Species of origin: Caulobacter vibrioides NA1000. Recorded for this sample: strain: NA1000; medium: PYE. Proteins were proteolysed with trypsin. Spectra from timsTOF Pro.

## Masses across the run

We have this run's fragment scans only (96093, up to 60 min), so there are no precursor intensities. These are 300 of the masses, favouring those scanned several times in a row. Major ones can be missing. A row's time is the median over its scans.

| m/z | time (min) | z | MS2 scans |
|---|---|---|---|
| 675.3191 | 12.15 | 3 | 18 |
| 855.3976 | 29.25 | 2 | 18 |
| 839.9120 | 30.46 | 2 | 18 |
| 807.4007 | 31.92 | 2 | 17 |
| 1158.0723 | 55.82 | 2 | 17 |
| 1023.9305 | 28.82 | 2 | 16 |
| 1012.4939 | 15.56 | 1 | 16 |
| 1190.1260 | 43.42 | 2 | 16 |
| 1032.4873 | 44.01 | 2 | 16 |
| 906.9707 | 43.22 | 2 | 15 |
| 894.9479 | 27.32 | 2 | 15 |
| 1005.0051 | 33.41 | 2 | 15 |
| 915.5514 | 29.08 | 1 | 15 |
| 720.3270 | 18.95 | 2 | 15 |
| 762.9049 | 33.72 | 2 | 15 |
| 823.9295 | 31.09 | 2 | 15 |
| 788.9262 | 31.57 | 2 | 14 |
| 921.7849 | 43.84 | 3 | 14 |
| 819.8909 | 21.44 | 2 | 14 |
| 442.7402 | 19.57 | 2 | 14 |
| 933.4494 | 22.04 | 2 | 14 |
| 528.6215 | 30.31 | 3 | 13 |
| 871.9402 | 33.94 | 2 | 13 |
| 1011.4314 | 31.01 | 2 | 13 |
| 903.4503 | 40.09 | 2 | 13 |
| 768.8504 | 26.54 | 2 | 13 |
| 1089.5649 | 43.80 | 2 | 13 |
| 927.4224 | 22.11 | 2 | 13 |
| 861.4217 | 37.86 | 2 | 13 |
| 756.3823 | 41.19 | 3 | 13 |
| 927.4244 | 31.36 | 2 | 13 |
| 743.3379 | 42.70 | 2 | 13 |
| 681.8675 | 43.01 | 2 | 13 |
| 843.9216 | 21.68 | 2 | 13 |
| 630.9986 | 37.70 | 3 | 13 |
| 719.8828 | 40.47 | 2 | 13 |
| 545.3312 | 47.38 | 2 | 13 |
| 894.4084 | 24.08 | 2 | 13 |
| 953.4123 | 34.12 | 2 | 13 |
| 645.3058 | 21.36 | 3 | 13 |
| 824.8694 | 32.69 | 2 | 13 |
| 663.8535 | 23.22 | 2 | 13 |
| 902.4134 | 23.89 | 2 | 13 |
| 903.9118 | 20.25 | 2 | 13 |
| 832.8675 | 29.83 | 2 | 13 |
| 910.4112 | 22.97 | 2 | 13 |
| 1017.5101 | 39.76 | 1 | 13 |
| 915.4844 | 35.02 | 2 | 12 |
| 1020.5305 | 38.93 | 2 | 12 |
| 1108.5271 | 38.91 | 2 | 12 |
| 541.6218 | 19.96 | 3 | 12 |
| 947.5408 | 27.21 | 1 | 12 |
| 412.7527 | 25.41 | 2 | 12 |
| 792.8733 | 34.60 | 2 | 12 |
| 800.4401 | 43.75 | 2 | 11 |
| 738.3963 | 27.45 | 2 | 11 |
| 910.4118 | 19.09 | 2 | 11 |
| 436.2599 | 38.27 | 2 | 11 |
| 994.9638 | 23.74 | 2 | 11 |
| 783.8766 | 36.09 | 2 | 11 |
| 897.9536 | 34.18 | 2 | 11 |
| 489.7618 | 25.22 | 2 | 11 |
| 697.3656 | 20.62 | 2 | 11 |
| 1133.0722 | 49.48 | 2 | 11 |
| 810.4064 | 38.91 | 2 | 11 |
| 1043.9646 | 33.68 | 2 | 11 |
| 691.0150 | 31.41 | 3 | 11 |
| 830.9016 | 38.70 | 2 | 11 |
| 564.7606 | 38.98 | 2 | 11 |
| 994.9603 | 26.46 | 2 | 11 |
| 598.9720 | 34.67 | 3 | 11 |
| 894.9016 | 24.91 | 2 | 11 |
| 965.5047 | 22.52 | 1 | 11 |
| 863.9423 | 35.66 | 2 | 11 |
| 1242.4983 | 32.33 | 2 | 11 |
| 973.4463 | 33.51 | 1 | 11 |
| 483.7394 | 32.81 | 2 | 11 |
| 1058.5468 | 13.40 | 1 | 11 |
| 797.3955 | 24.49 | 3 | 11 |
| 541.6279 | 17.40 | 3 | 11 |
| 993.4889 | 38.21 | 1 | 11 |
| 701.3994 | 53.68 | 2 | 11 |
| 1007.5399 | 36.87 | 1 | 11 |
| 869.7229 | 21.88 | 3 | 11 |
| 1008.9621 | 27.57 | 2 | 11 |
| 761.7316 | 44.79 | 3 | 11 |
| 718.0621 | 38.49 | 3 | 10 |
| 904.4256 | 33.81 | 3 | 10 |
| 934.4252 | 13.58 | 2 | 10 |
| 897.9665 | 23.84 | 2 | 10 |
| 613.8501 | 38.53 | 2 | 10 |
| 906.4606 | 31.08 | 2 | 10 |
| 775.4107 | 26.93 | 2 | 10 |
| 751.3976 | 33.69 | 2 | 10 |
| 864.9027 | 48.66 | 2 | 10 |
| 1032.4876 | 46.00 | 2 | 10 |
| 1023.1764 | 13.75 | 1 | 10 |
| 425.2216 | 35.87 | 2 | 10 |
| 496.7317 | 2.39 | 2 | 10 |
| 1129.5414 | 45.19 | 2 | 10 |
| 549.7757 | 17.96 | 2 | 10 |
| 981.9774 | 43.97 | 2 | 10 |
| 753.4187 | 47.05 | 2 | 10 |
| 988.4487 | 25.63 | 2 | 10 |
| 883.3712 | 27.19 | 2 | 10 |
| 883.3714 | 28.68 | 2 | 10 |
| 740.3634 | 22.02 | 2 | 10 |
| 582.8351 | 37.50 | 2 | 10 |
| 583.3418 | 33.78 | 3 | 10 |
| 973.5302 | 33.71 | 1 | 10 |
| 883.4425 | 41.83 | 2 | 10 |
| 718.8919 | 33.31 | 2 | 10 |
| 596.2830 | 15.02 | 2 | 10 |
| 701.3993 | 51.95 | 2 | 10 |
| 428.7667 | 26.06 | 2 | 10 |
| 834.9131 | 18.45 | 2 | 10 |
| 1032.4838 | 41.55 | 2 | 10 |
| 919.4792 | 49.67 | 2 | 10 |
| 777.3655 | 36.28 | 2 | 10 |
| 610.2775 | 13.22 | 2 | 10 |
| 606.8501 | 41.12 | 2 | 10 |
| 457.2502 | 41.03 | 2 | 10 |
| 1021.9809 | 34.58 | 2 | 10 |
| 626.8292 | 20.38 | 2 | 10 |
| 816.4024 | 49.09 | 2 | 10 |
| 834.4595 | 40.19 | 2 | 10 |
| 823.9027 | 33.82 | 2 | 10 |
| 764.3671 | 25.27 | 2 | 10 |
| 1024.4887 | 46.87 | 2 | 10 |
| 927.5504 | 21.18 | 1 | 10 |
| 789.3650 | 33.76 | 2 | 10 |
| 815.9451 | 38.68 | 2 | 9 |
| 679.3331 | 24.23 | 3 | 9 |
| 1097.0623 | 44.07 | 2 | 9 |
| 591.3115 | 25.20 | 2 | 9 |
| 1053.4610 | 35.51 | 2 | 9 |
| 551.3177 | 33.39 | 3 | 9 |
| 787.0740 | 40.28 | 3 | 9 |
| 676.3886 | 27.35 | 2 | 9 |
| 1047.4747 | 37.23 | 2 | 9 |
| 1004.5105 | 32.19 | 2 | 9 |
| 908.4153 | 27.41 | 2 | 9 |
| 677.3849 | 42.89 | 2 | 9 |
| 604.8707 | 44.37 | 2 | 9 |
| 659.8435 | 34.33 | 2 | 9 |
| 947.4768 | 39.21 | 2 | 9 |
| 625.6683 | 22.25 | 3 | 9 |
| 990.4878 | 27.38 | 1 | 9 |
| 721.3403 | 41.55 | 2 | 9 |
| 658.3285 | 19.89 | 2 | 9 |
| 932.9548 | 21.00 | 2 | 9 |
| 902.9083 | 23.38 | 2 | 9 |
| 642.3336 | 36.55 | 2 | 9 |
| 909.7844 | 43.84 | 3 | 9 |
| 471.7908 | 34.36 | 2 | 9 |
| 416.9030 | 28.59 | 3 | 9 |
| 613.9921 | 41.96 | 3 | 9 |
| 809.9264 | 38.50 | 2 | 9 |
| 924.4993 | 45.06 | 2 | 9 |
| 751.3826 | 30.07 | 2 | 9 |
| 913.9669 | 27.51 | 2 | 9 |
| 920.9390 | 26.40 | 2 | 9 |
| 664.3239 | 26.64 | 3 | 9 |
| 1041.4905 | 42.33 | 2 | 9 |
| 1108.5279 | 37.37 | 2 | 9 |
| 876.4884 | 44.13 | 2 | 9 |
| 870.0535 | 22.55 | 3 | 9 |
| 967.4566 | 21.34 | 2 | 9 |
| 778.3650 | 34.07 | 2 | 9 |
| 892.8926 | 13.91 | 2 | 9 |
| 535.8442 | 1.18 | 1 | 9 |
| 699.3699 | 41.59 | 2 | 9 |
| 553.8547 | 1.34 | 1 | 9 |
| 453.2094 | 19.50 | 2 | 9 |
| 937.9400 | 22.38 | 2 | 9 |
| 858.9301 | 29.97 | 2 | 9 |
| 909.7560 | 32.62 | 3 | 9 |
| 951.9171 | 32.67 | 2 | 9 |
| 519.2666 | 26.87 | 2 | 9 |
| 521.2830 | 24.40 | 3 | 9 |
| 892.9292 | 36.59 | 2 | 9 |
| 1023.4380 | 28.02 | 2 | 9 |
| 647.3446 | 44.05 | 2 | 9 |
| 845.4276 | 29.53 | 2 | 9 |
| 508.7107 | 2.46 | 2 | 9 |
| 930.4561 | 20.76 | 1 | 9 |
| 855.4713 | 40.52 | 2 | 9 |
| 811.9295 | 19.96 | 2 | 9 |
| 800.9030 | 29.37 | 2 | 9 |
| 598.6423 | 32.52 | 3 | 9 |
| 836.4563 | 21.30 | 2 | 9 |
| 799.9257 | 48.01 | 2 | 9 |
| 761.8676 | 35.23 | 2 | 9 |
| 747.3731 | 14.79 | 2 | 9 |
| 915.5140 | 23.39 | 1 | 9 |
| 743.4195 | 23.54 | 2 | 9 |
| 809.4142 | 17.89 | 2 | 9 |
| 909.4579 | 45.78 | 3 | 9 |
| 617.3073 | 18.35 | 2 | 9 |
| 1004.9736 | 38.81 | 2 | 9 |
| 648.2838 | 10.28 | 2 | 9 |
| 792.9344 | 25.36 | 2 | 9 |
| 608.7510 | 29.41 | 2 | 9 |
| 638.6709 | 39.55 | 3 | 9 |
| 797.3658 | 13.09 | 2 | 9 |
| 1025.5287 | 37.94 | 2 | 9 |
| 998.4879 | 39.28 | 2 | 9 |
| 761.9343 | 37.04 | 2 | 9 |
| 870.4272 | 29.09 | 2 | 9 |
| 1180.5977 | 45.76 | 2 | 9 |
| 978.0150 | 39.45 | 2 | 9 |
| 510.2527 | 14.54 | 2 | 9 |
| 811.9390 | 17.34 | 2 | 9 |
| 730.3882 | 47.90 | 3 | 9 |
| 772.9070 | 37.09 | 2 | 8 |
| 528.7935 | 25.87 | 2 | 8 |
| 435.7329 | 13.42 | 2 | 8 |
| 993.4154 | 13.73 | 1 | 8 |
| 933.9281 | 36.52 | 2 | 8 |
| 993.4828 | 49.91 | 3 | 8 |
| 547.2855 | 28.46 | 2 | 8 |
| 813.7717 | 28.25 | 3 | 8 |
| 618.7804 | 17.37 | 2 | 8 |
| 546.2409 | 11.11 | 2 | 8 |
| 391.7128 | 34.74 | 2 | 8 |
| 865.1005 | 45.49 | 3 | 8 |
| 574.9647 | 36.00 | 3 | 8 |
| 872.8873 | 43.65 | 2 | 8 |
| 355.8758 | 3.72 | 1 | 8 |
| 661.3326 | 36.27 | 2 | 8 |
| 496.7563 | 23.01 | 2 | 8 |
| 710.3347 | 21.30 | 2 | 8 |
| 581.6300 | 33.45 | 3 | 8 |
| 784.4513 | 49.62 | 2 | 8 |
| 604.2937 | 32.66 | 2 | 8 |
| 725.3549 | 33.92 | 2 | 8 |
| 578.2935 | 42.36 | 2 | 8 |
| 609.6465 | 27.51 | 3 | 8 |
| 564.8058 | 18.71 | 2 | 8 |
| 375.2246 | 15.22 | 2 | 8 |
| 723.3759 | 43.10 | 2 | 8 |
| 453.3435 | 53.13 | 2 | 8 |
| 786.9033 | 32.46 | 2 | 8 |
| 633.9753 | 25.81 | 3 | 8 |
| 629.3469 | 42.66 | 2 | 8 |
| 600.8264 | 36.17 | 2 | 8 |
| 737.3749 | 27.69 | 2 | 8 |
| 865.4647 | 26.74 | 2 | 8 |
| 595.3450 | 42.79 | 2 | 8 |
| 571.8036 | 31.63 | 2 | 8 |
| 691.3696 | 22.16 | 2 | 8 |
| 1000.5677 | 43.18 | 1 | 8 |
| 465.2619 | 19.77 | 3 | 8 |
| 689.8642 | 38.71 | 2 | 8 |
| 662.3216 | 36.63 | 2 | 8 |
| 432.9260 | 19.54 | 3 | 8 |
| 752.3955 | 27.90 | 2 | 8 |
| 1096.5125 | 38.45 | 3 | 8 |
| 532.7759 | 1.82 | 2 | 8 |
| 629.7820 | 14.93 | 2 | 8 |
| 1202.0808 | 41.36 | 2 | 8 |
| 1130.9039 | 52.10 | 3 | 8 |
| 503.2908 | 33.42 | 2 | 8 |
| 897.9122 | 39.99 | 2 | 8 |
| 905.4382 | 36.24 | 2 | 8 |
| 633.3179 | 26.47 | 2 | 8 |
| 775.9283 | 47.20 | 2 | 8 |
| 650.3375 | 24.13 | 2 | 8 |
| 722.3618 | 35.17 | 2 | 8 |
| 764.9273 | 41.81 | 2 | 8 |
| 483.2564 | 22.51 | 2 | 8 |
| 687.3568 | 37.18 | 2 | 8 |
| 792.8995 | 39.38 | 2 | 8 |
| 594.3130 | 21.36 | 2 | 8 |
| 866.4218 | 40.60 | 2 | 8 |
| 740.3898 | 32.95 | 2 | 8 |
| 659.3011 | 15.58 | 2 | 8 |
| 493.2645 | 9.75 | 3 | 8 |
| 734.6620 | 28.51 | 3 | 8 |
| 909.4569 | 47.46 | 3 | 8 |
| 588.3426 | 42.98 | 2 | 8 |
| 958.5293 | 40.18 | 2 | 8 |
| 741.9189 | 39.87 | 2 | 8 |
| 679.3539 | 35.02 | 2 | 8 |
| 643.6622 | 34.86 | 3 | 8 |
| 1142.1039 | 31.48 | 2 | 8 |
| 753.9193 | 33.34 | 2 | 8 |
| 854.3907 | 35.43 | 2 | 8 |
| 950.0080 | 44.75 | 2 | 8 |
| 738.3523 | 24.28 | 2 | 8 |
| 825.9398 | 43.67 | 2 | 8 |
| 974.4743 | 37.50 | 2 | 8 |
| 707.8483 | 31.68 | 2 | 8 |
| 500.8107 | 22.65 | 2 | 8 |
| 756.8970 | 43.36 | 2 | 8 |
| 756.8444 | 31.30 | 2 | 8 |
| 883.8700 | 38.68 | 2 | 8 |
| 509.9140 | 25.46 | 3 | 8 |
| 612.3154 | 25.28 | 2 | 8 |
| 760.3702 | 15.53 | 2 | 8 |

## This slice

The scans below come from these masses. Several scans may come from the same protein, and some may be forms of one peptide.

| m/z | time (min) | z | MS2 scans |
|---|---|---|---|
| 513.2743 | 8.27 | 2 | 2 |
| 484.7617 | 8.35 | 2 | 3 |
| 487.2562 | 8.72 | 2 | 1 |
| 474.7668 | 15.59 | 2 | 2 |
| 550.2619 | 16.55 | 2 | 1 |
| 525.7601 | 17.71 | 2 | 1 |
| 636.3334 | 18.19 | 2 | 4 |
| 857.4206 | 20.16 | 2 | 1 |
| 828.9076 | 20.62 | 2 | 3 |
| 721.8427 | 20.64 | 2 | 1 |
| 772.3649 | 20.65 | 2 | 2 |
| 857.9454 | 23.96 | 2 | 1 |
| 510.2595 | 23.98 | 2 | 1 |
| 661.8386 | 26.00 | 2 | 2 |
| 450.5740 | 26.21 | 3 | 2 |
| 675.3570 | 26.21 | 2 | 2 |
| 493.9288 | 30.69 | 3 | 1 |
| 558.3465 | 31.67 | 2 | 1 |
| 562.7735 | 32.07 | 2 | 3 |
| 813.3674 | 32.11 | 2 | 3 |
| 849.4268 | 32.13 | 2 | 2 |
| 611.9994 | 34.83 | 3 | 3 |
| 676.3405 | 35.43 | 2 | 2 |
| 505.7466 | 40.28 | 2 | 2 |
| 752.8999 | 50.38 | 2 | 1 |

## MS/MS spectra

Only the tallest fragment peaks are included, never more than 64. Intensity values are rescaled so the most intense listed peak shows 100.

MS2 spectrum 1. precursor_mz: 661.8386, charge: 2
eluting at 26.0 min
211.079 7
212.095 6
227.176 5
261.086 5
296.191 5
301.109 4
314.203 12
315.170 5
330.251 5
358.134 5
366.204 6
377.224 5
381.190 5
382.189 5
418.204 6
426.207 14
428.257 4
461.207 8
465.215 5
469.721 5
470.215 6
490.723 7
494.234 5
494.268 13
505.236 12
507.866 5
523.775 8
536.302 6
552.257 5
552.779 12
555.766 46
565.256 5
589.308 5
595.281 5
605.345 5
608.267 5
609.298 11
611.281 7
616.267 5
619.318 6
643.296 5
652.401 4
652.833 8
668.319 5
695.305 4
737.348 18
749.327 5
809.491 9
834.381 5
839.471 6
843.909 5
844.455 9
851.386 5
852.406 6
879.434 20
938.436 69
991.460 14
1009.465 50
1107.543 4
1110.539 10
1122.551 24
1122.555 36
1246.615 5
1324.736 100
Annotated peaks: internal IL at 227.176; b3-H2O at 296.191; b3 at 314.203; internal NQD at 358.134; y3 at 381.190; y7++ at 426.207; y8-NH3++ at 461.207; y8++ at 469.721; internal QDLH at 494.234; y4 at 494.268; y9++ at 505.236; y10-H2O++ at 552.779; y5 at 609.298; precursor-H2O++ at 652.833; y6 at 737.348; y7-NH3 at 834.381; y7 at 851.386; y8 at 938.436; y9-H2O at 991.460; y9 at 1009.465; y10 at 1122.555
Candidates:
1) SILASNQDLHPQ, probability 0.99
Source protein: Inositol-1-monophosphatase (suhB, Q9A3D5)

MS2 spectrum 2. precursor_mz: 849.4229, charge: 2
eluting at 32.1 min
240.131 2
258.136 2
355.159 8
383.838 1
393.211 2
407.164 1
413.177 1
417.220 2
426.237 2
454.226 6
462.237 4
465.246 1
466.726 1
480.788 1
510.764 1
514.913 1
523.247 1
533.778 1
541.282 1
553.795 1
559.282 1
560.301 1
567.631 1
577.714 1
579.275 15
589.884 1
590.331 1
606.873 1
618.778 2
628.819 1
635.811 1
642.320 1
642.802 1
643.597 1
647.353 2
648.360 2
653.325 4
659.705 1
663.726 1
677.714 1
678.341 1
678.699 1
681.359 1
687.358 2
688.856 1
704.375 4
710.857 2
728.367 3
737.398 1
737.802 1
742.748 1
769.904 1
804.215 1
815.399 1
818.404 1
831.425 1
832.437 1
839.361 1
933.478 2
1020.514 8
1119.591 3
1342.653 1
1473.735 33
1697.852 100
Annotated peaks: b4 at 393.211; y3 at 462.237; y9++ at 510.764; y10++ at 560.301; b6 at 579.275; y4 at 590.331; y5 at 647.353; y12++ at 653.325; b7 at 678.341; y6-NH3 at 687.358; y13++ at 688.856; y6 at 704.375; y14-H2O++ at 728.367; y7-NH3 at 815.399; y7 at 832.437; y8 at 933.478; y9 at 1020.514; y10 at 1119.591; y14 at 1473.735; precursor at 1697.852
Candidates:
1) (pyro)-QIPAADVSTQGGKWEK, probability 0.99
Source protein: D-3-phosphoglycerate dehydrogenase (CCNA_03322, A0A0H3CCT7)

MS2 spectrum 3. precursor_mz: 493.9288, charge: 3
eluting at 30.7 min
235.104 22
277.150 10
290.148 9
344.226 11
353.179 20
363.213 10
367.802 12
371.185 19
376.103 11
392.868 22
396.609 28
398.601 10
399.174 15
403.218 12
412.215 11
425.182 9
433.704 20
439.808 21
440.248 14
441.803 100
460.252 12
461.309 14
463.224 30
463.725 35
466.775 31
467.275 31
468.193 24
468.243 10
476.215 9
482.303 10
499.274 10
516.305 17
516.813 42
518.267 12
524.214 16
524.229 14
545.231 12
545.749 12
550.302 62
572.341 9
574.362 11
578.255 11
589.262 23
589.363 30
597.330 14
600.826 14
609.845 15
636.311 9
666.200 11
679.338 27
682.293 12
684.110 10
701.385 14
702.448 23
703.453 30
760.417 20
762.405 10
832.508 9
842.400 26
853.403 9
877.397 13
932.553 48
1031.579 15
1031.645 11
Annotated peaks: a2 at 235.104; y3-H2O at 344.226; y4 at 461.309; y8++ at 466.775; y8++ isotope at 467.275; y9++ at 516.305; y5-NH3 at 572.341; y5 at 589.363; y11-NH3++ at 600.826; y6 at 702.448; y8 at 932.553
Candidates:
1) DFGEVTELQVSKK, probability 0.90
Source protein: Inositol-1-monophosphatase (suhB, Q9A3D5)

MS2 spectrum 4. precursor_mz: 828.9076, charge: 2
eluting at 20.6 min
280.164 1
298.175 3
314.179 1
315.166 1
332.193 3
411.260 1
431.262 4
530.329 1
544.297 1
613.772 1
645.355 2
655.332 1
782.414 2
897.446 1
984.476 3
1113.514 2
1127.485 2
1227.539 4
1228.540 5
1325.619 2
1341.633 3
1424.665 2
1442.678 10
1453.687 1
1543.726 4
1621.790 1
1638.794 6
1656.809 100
Annotated peaks: b3-H2O at 298.175; y3-NH3 at 315.166; y3 at 332.193; b4-H2O at 411.260; y4 at 431.262; y5 at 530.329; b5 at 544.297; b11++ at 613.772; y6 at 645.355; b6-H2O at 655.332; y7 at 782.414; y8 at 897.446; y9 at 984.476; y10 at 1113.514; b10 at 1127.485; y11 at 1228.540; b12 at 1325.619; y12 at 1341.633; y13-H2O at 1424.665; y13 at 1442.678; b13 at 1453.687; y14 at 1543.726; precursor at 1656.809
Candidates:
1) ITTIDESDHDVVQGK, probability 0.99
Source protein: Inositol-1-monophosphatase (suhB, Q9A3D5)

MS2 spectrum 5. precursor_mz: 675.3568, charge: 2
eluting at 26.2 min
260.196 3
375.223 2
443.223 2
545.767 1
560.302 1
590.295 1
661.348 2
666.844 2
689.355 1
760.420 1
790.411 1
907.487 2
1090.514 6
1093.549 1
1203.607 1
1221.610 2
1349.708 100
Annotated peaks: y2 at 260.196; y3 at 375.223; b5 at 443.223; b11++ at 545.767; y5 at 560.302; b6 at 590.295; y6 at 661.348; precursor-NH3++ at 666.844; b7 at 689.355; y7 at 760.420; b8 at 790.411; y8 at 907.487; b11 at 1090.514; y10 at 1093.549; b12 at 1203.607; y12 at 1221.610; precursor at 1349.708
Candidates:
1) KGAADFVTNADIK, probability 0.99
Source protein: Inositol-1-monophosphatase (suhB, Q9A3D5)

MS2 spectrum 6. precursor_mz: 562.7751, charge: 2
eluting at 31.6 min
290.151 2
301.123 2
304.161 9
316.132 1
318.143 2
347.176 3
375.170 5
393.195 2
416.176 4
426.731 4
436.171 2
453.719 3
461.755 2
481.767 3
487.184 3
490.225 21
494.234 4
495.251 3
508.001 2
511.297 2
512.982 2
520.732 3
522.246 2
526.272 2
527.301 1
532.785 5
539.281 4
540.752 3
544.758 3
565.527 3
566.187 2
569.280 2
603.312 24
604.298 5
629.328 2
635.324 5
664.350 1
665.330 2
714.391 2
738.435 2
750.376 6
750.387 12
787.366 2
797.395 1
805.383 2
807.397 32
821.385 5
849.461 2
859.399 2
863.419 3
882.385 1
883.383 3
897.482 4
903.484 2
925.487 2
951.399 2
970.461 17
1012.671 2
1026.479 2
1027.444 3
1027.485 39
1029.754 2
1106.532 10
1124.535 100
Annotated peaks: a3 at 290.151; y2 at 304.161; b3 at 318.143; b4 at 375.170; y3-NH3 at 416.176; y4 at 490.225; y5 at 603.312; b6 at 635.324; y6 at 750.376; y7 at 807.397; b8 at 821.385; y8 at 970.461; y9 at 1027.485; precursor at 1124.535
Candidates:
1) PGYGFLGEER, probability 0.99
Source protein: Inositol-1-monophosphatase (suhB, Q9A3D5)

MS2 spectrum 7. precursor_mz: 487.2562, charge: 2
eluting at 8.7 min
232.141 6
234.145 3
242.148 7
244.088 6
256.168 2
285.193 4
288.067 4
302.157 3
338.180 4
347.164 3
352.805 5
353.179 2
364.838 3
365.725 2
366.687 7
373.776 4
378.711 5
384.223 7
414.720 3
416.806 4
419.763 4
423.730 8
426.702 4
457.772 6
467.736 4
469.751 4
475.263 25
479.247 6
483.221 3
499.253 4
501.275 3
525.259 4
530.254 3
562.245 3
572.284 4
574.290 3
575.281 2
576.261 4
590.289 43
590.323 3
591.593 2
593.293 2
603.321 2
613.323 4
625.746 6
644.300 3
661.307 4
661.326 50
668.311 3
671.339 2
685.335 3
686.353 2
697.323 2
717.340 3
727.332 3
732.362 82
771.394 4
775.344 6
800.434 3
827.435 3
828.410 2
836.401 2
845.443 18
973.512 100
Annotated peaks: y2 at 232.141; b3 at 242.148; y3 at 347.164; y7++ at 366.687; b5 at 384.223; y8-NH3++ at 414.720; y4 at 475.263; b6 at 499.253; y5-H2O at 572.284; y5 at 590.289; y6-NH3 at 644.300; y6 at 661.326; y7 at 732.362; y8-H2O at 827.435; y8-NH3 at 828.410; y8 at 845.443
Candidates:
1) GAIAADKDGR, probability 0.99
Source protein: CopY/TcrY family transcriptional repressor (CCNA_01712, A0A0H3C8M5)

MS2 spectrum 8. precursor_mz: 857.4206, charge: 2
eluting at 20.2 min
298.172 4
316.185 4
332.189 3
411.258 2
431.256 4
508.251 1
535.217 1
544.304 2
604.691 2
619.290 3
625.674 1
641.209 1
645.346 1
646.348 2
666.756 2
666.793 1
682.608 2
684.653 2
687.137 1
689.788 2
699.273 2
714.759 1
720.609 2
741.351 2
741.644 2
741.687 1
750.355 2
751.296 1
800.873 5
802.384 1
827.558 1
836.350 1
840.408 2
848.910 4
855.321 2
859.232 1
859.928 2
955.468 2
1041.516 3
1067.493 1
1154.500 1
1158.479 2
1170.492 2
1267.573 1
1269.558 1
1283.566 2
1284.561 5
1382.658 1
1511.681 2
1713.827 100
Relative to scan 4, this peptide measures about 57.03 Da heavier. Shared peaks include that scan's b5, y3, y4 and y6. Shifted by that mass: scan 4's b12 to 1382.658, y9 to 1041.516.
Annotated peaks: b3-H2O at 298.172; b3 at 316.185; y3 at 332.189; b4-H2O at 411.258; y4 at 431.256; internal H(cam)DVV at 508.251; b5 at 544.304; y6 at 645.346; y13-H2O++ at 741.351; y13++ at 750.355; y14++ at 800.873; precursor-NH3++ at 848.910; y9 at 1041.516; y11-H2O at 1267.573; b11 at 1283.566; b12 at 1382.658; precursor at 1713.827
Candidates:
1) ITTIDESDH(cam)DVVQGK, probability 0.65
2) none of these, probability 0.35
Source protein: Inositol-1-monophosphatase (suhB, Q9A3D5), if the peptide is right

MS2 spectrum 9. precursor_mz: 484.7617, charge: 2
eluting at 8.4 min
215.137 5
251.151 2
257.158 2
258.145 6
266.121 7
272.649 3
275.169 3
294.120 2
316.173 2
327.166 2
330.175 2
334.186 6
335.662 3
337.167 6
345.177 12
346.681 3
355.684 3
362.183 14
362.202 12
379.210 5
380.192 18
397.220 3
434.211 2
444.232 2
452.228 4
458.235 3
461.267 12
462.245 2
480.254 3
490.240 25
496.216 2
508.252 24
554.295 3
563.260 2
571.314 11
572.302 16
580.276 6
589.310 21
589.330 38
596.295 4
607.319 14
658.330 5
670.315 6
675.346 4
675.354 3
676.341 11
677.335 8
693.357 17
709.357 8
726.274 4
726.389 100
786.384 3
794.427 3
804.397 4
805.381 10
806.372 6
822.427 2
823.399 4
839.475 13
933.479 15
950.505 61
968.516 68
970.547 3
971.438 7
Annotated peaks: a2 at 215.137; internal LH at 251.151; y2-H2O at 257.158; y2-NH3 at 258.145; y2 at 275.169; y3-NH3 at 345.177; b3-H2O at 362.183; y3 at 362.202; internal LHQ at 379.210; b3 at 380.192; internal HQVS at 452.228; y4 at 461.267; a4 at 480.254; b4-H2O at 490.240; b4 at 508.252; y5-H2O at 571.314; y5-NH3 at 572.302; b5-H2O at 589.310; y5 at 589.330; b5 at 607.319; b6-H2O at 676.341; y6-NH3 at 709.357; y6 at 726.389; b7-H2O at 804.397; b7-NH3 at 805.381; y7 at 839.475; precursor at 968.516
Candidates:
1) ELHQVSQK, probability 0.99
Source protein: Inositol-1-monophosphatase (suhB, Q9A3D5)

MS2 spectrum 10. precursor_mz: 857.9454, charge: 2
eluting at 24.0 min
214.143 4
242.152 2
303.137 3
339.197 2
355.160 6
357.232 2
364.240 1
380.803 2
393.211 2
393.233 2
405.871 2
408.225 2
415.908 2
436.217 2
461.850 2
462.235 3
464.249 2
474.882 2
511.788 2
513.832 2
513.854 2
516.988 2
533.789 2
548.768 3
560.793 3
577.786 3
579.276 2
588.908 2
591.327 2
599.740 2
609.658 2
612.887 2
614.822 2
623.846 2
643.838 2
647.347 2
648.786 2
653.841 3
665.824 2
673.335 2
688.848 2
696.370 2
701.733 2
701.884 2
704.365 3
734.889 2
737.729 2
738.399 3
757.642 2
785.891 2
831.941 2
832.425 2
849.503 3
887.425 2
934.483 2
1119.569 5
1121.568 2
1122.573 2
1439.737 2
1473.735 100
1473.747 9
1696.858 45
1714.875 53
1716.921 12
Against scan 2, this peptide measures about 17.04 Da heavier. Recurring here: scan 2's y3, y5, y6, y7, y10, y13++ and y14.
Annotated peaks: b2 at 242.152; b3 at 339.197; internal PAAD at 355.160; b4-NH3 at 393.211; y3 at 462.235; b5-NH3 at 464.249; b6-NH3 at 579.276; y5 at 647.347; y13++ at 688.848; y6 at 704.365; y7 at 832.425; y10 at 1119.569; b14 at 1439.737; y14 at 1473.735; precursor at 1714.875
Candidates:
1) QIPAADVSTQGGKWEK, probability 0.99
Source protein: D-3-phosphoglycerate dehydrogenase (CCNA_03322, A0A0H3CCT7)

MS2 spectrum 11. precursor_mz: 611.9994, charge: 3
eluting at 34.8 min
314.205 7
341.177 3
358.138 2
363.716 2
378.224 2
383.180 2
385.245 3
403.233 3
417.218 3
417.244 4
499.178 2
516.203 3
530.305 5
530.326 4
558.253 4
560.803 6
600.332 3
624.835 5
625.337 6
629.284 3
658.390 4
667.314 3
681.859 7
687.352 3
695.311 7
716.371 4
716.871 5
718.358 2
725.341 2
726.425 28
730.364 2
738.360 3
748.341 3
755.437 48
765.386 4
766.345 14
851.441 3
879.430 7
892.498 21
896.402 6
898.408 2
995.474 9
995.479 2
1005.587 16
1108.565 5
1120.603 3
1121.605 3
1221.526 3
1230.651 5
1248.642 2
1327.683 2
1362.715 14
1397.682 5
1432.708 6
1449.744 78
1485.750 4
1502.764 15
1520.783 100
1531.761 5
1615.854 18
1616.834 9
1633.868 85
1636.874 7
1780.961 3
Relative to scan 1, the neutral mass is about 511.31 Da heavier. Recurring here: that scan's b3. Moved by the same mass, divided by the ion's charge: scan 1's y3 to 892.498 (y7 here), y4 to 1005.587 (y8 here), y5 to 1120.603 (y9 here), y7 to 1362.715 (y11 here), y7++ to 681.859 (y11++ here).
Annotated peaks: b3 at 314.205; internal NQD at 358.138; y6++ at 378.224; b4 at 385.245; y3 at 417.244; y4 at 530.326; y9++ at 560.803; y10++ at 624.835; y10++ isotope at 625.337; y5 at 658.390; y11++ at 681.859; y12-H2O++ at 716.371; y12-NH3++ at 716.871; y6 at 755.437; y7 at 892.498; y8 at 1005.587; y9 at 1120.603; y9 isotope at 1121.605; y10-H2O at 1230.651; y11 at 1362.715; y12-NH3 at 1432.708; y12 at 1449.744; y13-H2O at 1502.764; y13 at 1520.783; y14-H2O at 1615.854; y14-NH3 at 1616.834; y14 at 1633.868
Candidates:
1) SILASNQDLHPQILER, probability 0.99
Source protein: Inositol-1-monophosphatase (suhB, Q9A3D5)
Probably mixed in: AMQGHAVSNVIPVIGANR, 3+, precursor 612.00. Ions: y4 at 417.218; y5 at 530.305; y7 at 726.425; b9 at 896.402; b10 at 995.474

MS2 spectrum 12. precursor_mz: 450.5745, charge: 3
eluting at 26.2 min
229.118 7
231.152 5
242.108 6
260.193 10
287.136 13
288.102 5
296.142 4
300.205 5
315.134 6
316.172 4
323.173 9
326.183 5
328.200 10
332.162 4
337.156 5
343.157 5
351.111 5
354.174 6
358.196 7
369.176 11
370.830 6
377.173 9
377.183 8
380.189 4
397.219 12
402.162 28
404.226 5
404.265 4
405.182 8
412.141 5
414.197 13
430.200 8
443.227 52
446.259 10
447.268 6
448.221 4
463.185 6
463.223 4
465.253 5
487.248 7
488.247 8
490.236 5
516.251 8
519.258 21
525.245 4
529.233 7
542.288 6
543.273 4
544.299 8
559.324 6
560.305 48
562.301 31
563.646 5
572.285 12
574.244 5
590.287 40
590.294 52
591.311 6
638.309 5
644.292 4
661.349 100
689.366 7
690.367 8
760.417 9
Same neutral mass as scan 5, at another charge and at about the same time. Recurring here: scan 5's b5, b6, b7, y2, y5, y6 and y7.
Annotated peaks: internal DI at 229.118; y2 at 260.193; b6-NH3++ at 287.136; a4 at 300.205; b4 at 328.200; y3-NH3 at 358.196; internal TNAD at 402.162; internal NADI at 414.197; b5 at 443.227; y4 at 446.259; b10++ at 488.247; y5-H2O at 542.288; y5-NH3 at 543.273; y5 at 560.305; a6 at 562.301; b6-H2O at 572.285; b6 at 590.294; y6 at 661.349; b7 at 689.366; y7 at 760.417
Candidates:
1) KGAADFVTNADIK, probability 0.99
Source protein: Inositol-1-monophosphatase (suhB, Q9A3D5)

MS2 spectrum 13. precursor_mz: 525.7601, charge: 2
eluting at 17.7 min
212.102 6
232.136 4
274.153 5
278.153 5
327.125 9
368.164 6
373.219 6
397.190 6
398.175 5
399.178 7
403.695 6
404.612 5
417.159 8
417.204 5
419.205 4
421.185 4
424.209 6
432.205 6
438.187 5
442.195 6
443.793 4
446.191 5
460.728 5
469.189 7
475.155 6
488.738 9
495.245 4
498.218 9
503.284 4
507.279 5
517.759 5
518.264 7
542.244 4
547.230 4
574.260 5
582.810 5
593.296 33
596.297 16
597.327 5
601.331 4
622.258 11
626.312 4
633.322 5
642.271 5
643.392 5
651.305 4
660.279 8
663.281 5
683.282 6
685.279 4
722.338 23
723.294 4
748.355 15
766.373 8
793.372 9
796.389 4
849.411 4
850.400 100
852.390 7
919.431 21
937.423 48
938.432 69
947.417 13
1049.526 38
Annotated peaks: y2 at 278.153; y7++ at 397.190; internal AESE at 417.159; y5 at 593.296; y6 at 722.338; y7 at 793.372; y8 at 850.400; y9-H2O at 919.431; y9 at 937.423
Candidates:
1) ISGAESEVMK, probability 0.99
Source protein: CopY/TcrY family transcriptional repressor (CCNA_01712, A0A0H3C8M5)

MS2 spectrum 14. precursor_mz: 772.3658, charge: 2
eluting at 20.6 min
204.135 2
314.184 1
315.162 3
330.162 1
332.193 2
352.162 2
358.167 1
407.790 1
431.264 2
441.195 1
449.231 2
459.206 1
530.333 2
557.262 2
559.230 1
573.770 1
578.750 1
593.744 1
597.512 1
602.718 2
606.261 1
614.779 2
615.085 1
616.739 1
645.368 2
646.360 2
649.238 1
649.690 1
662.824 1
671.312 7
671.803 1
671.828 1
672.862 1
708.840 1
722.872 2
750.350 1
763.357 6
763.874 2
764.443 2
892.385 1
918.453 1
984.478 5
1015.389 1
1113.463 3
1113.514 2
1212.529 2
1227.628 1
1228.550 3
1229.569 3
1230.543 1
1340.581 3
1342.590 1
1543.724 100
Compared with scan 4, the neutral mass is about 113.08 Da lighter. The peaks in common include scan 4's y3, y4, y5, y6, y9, y10 and y11. Moved by the same mass: scan 4's b12 to 1212.529 (b11 here), b13 to 1340.581 (b12 here).
Annotated peaks: y2 at 204.135; y3-H2O at 314.184; y3-NH3 at 315.162; y3 at 332.193; internal HDV at 352.162; y4 at 431.264; y8++ at 449.231; internal TIDE at 459.206; y5 at 530.333; y10++ at 557.262; y11-NH3++ at 606.261; y11++ at 614.779; y6 at 645.368; y12++ at 671.312; precursor-H2O++ at 763.357; y9 at 984.478; b10 at 1113.463; y10 at 1113.514; b11 at 1212.529; y11 at 1228.550; b12 at 1340.581; precursor at 1543.724
Candidates:
1) TTIDESDHDVVQGK, probability 0.99
Source protein: Inositol-1-monophosphatase (suhB, Q9A3D5)

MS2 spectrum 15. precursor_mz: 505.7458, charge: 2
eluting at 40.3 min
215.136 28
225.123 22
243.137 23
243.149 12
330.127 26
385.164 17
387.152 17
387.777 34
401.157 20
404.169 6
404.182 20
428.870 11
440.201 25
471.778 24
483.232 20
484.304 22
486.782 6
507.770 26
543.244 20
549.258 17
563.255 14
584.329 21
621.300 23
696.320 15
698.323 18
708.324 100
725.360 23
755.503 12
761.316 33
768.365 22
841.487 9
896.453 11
Annotated peaks: nothing assigned
Candidates: no peptide assigned

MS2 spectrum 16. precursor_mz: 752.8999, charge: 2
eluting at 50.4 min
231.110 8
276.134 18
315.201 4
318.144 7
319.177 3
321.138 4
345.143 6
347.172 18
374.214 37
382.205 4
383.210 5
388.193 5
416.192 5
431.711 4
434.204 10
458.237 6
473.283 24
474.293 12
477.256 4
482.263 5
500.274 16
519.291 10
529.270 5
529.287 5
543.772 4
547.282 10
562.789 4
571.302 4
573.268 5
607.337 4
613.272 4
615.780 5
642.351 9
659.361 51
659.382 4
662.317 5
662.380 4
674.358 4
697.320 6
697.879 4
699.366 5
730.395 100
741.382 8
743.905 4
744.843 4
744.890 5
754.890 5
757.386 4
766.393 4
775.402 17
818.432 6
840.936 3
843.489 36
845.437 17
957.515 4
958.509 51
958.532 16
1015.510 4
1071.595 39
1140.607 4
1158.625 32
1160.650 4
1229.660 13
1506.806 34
Annotated peaks: b3 at 276.134; a4 at 319.177; b4 at 347.172; y4 at 374.214; b5-H2O at 416.192; b5 at 434.204; y5 at 473.283; a6 at 519.291; b6-H2O at 529.270; b6 at 547.282; y11-NH3++ at 571.302; y6 at 659.361; b7 at 662.317; y7 at 730.395; b8-H2O at 757.386; b8 at 775.402; y8 at 843.489; y9 at 958.509; y10 at 1071.595; y11-H2O at 1140.607; y11 at 1158.625; y12 at 1229.660
Candidates:
1) FGAASLDLAWVAAGR, probability 0.99
Source protein: Inositol-1-monophosphatase (suhB, Q9A3D5)

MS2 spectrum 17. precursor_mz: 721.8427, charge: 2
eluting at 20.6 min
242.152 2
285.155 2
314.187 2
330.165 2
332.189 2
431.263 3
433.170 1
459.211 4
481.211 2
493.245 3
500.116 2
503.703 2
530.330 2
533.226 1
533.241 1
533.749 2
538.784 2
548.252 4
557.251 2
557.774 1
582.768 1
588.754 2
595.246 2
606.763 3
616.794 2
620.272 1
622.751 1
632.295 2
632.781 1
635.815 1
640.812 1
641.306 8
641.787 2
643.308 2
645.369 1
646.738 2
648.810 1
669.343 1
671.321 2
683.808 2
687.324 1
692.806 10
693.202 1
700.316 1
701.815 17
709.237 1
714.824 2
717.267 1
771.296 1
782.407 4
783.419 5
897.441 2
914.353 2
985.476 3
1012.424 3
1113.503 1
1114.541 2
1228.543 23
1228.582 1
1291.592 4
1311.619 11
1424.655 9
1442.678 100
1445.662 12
Against scan 14, the neutral mass is about 101.05 Da lighter. Recurring here: that scan's y3, y4, y5, y6, y10, y11 and y12++. Moved by the same mass: that scan's b10 to 1012.424 (b9 here).
Annotated peaks: b3 at 330.165; y3 at 332.189; y4 at 431.263; b4 at 459.211; y5 at 530.330; y10-H2O++ at 548.252; b11++ at 620.272; y6 at 645.369; y12++ at 671.321; y7 at 782.407; y8 at 897.441; b9 at 1012.424; y10 at 1113.503; y11 at 1228.543; precursor at 1442.678
Candidates:
1) TIDESDHDVVQGK, probability 0.99
Source protein: Inositol-1-monophosphatase (suhB, Q9A3D5)

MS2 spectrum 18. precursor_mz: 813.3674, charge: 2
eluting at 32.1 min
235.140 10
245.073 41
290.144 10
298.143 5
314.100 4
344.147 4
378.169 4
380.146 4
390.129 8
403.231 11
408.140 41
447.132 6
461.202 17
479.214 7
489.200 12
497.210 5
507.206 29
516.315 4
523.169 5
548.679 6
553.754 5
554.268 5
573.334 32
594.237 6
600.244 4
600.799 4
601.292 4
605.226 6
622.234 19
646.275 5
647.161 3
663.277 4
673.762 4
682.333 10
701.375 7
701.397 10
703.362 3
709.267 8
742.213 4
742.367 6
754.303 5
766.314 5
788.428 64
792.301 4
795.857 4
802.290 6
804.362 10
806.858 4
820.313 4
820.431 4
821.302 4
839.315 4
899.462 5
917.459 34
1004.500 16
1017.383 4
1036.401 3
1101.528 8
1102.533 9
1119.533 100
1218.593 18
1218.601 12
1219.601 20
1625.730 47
Annotated peaks: b2 at 245.073; y2 at 290.144; a3 at 380.146; b3-H2O at 390.129; y3 at 403.231; b3 at 408.140; a4 at 479.214; b4-H2O at 489.200; b4 at 507.206; y4 at 516.315; y5 at 573.334; a5 at 594.237; y11-H2O++ at 600.799; y11-NH3++ at 601.292; b5 at 622.234; y12-H2O++ at 682.333; y6 at 701.397; b6 at 709.267; y7 at 788.428; precursor-H2O++ at 804.362; b7-H2O at 820.313; y8-H2O at 899.462; y8 at 917.459; y9 at 1004.500; y10-H2O at 1101.528; y10-H2O isotope at 1102.533; y10 at 1119.533; y11 at 1218.593; y11 isotope at 1219.601; precursor at 1625.730
Candidates:
1) EDYVDSESQGLLDR, probability 0.99
Source protein: CopY/TcrY family transcriptional repressor (CCNA_01712, A0A0H3C8M5)

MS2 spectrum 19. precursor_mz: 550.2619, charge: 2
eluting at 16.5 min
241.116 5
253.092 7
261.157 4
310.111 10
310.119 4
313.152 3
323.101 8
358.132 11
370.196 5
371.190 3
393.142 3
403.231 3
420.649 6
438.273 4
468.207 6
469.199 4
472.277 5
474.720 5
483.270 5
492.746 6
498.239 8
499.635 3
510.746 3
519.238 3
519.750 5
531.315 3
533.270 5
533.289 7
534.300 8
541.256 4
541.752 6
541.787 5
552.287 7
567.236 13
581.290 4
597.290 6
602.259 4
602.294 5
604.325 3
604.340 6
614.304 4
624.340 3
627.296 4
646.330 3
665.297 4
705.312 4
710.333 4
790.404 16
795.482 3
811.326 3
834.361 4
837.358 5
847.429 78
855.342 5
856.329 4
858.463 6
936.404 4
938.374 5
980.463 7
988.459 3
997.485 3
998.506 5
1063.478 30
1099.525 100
Annotated peaks: b2 at 253.092; b3 at 310.111; b9-H2O++ at 468.207; y9++ at 492.746; y5 at 533.289; precursor-H2O++ at 541.256; precursor-NH3++ at 541.752; b5 at 567.236; y6 at 604.325; y7 at 790.404; y8 at 847.429
Candidates:
1) DHGWAEGTVK, probability 0.99
Source protein: CopY/TcrY family transcriptional repressor (CCNA_01712, A0A0H3C8M5)

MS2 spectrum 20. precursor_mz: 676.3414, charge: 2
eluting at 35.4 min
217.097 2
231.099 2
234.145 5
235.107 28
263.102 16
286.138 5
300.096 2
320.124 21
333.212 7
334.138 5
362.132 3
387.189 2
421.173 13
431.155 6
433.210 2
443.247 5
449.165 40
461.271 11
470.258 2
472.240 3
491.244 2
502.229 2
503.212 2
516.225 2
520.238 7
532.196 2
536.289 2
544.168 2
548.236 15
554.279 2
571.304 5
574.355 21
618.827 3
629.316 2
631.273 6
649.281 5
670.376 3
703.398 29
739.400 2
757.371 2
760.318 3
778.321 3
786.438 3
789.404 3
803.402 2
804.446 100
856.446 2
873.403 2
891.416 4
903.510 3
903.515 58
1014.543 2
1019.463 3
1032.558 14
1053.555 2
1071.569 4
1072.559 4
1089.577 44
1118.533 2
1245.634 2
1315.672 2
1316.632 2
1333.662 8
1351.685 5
Compared with scan 3, the neutral mass is about 128.10 Da lighter. Shifted by that mass: that scan's y4 to 333.212 (y3 here), y5 to 461.271 (y4 here), y6 to 574.355 (y5 here), y8 to 804.446 (y7 here).
Annotated peaks: internal TE at 231.099; y2 at 234.145; a2 at 235.107; b2 at 263.102; internal GEV at 286.138; b3 at 320.124; y3 at 333.212; internal FGE at 334.138; internal GEVT at 387.189; a4 at 421.173; b4-H2O at 431.155; internal FGEV at 433.210; internal VTEL at 443.247; b4 at 449.165; y4 at 461.271; internal ELQV at 470.258; internal TELQ at 472.240; a5 at 520.238; y10-H2O++ at 536.289; b5 at 548.236; y5 at 574.355; y11++ at 618.827; b6-H2O at 631.273; b6 at 649.281; y6 at 703.398; b7-H2O at 760.318; b7 at 778.321; y7-H2O at 786.438; y7 at 804.446; b8-H2O at 873.403; b8 at 891.416; y8 at 903.515; y9-H2O at 1014.543; b9 at 1019.463; y9 at 1032.558; y10-H2O at 1071.569; y10-NH3 at 1072.559; y10 at 1089.577; b10 at 1118.533
Candidates:
1) DFGEVTELQVSK, probability 0.99
Source protein: Inositol-1-monophosphatase (suhB, Q9A3D5)

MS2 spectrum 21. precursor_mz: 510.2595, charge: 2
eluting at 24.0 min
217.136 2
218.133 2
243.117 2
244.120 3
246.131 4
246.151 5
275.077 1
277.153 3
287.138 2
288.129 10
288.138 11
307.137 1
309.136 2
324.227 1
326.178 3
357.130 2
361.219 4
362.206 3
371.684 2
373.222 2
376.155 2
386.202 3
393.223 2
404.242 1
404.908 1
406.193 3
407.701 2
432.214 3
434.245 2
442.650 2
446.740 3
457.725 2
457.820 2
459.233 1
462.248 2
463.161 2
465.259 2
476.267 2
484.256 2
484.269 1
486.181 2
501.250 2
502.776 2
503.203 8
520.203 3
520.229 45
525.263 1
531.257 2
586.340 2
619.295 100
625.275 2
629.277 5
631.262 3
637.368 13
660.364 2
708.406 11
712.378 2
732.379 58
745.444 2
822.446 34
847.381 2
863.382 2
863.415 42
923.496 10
Annotated peaks: b3 at 288.138; y3 at 406.193; y7++ at 432.214; precursor-H2O++ at 501.250; y4-NH3 at 503.203; y4 at 520.229; y5 at 619.295; y6 at 732.379; y7 at 863.415
Candidates:
1) GVMIVNC(cam)AR, probability 0.99
Source protein: D-3-phosphoglycerate dehydrogenase (CCNA_03322, A0A0H3CCT7)

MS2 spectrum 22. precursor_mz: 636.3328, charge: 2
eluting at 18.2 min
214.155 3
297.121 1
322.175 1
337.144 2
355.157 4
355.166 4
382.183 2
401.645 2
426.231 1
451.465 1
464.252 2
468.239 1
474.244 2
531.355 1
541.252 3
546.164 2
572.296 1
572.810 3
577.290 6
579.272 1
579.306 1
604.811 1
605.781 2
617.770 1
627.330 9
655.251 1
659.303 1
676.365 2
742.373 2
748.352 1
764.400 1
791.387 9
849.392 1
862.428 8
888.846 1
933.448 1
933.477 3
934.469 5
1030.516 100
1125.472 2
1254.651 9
Annotated peaks: a2 at 214.155; b3-NH3 at 322.175; b5-NH3 at 464.252; y12++ at 572.296; y6 at 577.290; b6-NH3 at 579.272; precursor-H2O++ at 627.330; y7 at 676.365; b8-H2O at 764.400; y8 at 791.387; y9 at 862.428; y10 at 933.477; y11 at 1030.516
Candidates:
1) QIPAADVSTQGGK, probability 0.99
Source protein: D-3-phosphoglycerate dehydrogenase (CCNA_03322, A0A0H3CCT7)

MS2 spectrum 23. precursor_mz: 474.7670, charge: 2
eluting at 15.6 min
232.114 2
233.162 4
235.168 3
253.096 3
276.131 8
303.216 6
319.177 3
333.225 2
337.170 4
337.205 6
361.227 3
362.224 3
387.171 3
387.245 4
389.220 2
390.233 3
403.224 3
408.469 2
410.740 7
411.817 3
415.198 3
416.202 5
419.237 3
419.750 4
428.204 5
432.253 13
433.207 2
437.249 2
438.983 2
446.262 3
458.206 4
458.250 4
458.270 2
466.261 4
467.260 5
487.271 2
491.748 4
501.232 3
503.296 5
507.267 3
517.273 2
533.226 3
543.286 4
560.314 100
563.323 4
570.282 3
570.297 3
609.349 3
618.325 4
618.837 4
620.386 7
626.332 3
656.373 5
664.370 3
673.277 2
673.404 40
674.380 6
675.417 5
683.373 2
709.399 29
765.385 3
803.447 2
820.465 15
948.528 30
Annotated peaks: b3 at 276.131; y2 at 303.216; y6++ at 337.205; a4 at 361.227; b4 at 389.220; y7++ at 410.740; y3 at 432.253; y8-H2O++ at 437.249; y8++ at 446.262; precursor-NH3++ at 466.261; y4 at 503.296; b6 at 517.273; y5-NH3 at 543.286; y5 at 560.314; y6-NH3 at 656.373; y6 at 673.404; y7-NH3 at 803.447; y7 at 820.465; precursor at 948.528
Candidates:
1) GAFLGAEKR, probability 0.99
Source protein: Inositol-1-monophosphatase (suhB, Q9A3D5)

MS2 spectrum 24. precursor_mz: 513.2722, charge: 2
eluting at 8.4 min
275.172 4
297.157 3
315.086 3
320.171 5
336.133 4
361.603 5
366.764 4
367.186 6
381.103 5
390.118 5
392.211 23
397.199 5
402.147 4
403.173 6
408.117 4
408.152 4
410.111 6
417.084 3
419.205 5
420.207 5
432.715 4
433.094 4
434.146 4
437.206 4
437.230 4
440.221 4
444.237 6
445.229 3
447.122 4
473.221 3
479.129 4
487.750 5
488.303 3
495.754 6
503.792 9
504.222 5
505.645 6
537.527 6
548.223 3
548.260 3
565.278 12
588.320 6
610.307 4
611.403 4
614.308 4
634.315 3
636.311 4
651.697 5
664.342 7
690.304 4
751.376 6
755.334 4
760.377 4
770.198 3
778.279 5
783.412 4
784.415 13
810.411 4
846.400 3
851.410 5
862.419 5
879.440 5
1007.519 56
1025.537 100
Relative to scan 9, the neutral mass is about 57.02 Da heavier. Shared peaks include that scan's y2. Shifted by that mass: scan 9's b4 to 565.278, b5 to 664.342, y6 to 783.412.
Annotated peaks: y2 at 275.172; b6-H2O++ at 367.186; y6++ at 392.211; b3-H2O at 419.205; b7++ at 440.221; b4 at 565.278; b5 at 664.342; b6 at 751.376; y6 at 783.412; b7-NH3 at 862.419; b7 at 879.440; precursor at 1025.537
Candidates:
1) ELH(cam)QVSQK, probability 0.65
2) none of these, probability 0.35
Source protein: Inositol-1-monophosphatase (suhB, Q9A3D5), if the peptide is right

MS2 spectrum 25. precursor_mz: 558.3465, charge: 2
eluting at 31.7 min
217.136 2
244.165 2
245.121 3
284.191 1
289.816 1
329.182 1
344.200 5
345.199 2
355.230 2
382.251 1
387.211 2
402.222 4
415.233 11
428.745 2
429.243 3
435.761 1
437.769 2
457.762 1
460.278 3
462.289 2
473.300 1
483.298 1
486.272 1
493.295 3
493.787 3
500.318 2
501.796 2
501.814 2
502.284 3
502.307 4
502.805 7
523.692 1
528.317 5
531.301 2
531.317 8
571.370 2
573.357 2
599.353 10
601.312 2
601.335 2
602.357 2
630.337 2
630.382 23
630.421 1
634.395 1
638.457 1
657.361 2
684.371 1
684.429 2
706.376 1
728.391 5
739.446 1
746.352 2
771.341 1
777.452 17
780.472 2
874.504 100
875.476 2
Annotated peaks: b5-H2O++ at 284.191; y3-H2O at 329.182; internal PFV at 344.200; internal PFVA at 415.233; y8-H2O++ at 428.745; y8-NH3++ at 429.243; y4 at 460.278; y9-NH3++ at 493.295; internal PFVAL at 528.317; y5 at 531.317; internal PFVALA at 599.353; y6 at 630.382; y7 at 777.452; y8 at 874.504
Candidates:
1) LKPFVALAEK, probability 0.99
Source protein: D-3-phosphoglycerate dehydrogenase (CCNA_03322, A0A0H3CCT7)

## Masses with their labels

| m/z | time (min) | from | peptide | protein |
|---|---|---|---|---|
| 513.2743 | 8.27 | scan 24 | ELH(cam)QVSQK (uncertain) | suhB, if the peptide is right |
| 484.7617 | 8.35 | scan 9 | ELHQVSQK | suhB |
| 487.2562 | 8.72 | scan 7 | GAIAADKDGR | CopY/TcrY family transcriptional repressor (A0A0H3C8M5) |
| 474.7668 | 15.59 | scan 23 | GAFLGAEKR | suhB |
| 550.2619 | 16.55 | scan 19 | DHGWAEGTVK | CopY/TcrY family transcriptional repressor (A0A0H3C8M5) |
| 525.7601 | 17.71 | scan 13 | ISGAESEVMK | CopY/TcrY family transcriptional repressor (A0A0H3C8M5) |
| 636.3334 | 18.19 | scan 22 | QIPAADVSTQGGK | D-3-phosphoglycerate dehydrogenase (A0A0H3CCT7) |
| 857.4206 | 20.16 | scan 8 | ITTIDESDH(cam)DVVQGK (uncertain) | suhB, if the peptide is right |
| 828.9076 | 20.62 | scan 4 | ITTIDESDHDVVQGK | suhB |
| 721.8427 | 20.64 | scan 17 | TIDESDHDVVQGK | suhB |
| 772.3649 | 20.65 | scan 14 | TTIDESDHDVVQGK | suhB |
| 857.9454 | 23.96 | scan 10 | QIPAADVSTQGGKWEK | D-3-phosphoglycerate dehydrogenase (A0A0H3CCT7) |
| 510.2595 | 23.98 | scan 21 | GVMIVNC(cam)AR | D-3-phosphoglycerate dehydrogenase (A0A0H3CCT7) |
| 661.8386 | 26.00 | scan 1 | SILASNQDLHPQ | suhB |
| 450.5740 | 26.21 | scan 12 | KGAADFVTNADIK | suhB |
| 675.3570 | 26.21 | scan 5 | KGAADFVTNADIK | suhB |
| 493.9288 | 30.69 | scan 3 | DFGEVTELQVSKK | suhB |
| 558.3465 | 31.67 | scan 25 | LKPFVALAEK | D-3-phosphoglycerate dehydrogenase (A0A0H3CCT7) |
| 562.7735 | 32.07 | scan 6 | PGYGFLGEER | suhB |
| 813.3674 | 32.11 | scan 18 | EDYVDSESQGLLDR | CopY/TcrY family transcriptional repressor (A0A0H3C8M5) |
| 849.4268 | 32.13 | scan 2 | (pyro)-QIPAADVSTQGGKWEK | D-3-phosphoglycerate dehydrogenase (A0A0H3CCT7) |
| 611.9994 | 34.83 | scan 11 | SILASNQDLHPQILER | suhB |
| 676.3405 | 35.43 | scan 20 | DFGEVTELQVSK | suhB |
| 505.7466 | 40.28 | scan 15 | unknown | - |
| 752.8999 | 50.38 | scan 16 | FGAASLDLAWVAAGR | suhB |

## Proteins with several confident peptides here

- Scans 1, 3, 4, 5, 6, 9, 11, 12, 14, 16, 17, 20 and 23: 12 peptides of Inositol-1-monophosphatase (suhB, Q9A3D5). These scans cover residues 15-39, 53-62, 126-134, 166-173, 180-194 and 222-252 of its 256 residues. Scans 8 and 24 may belong here too.
- Scans 2, 10, 21, 22 and 25: 4 peptides of D-3-phosphoglycerate dehydrogenase (CCNA_03322, A0A0H3CCT7). These scans cover residues 117-132, 225-233 and 326-335 of its 526 residues.
- Scans 7, 13, 18 and 19: 4 peptides of CopY/TcrY family transcriptional repressor (CCNA_01712, A0A0H3C8M5). These scans cover residues 8-17, 37-46, 56-65 and 76-89 of its 127 residues.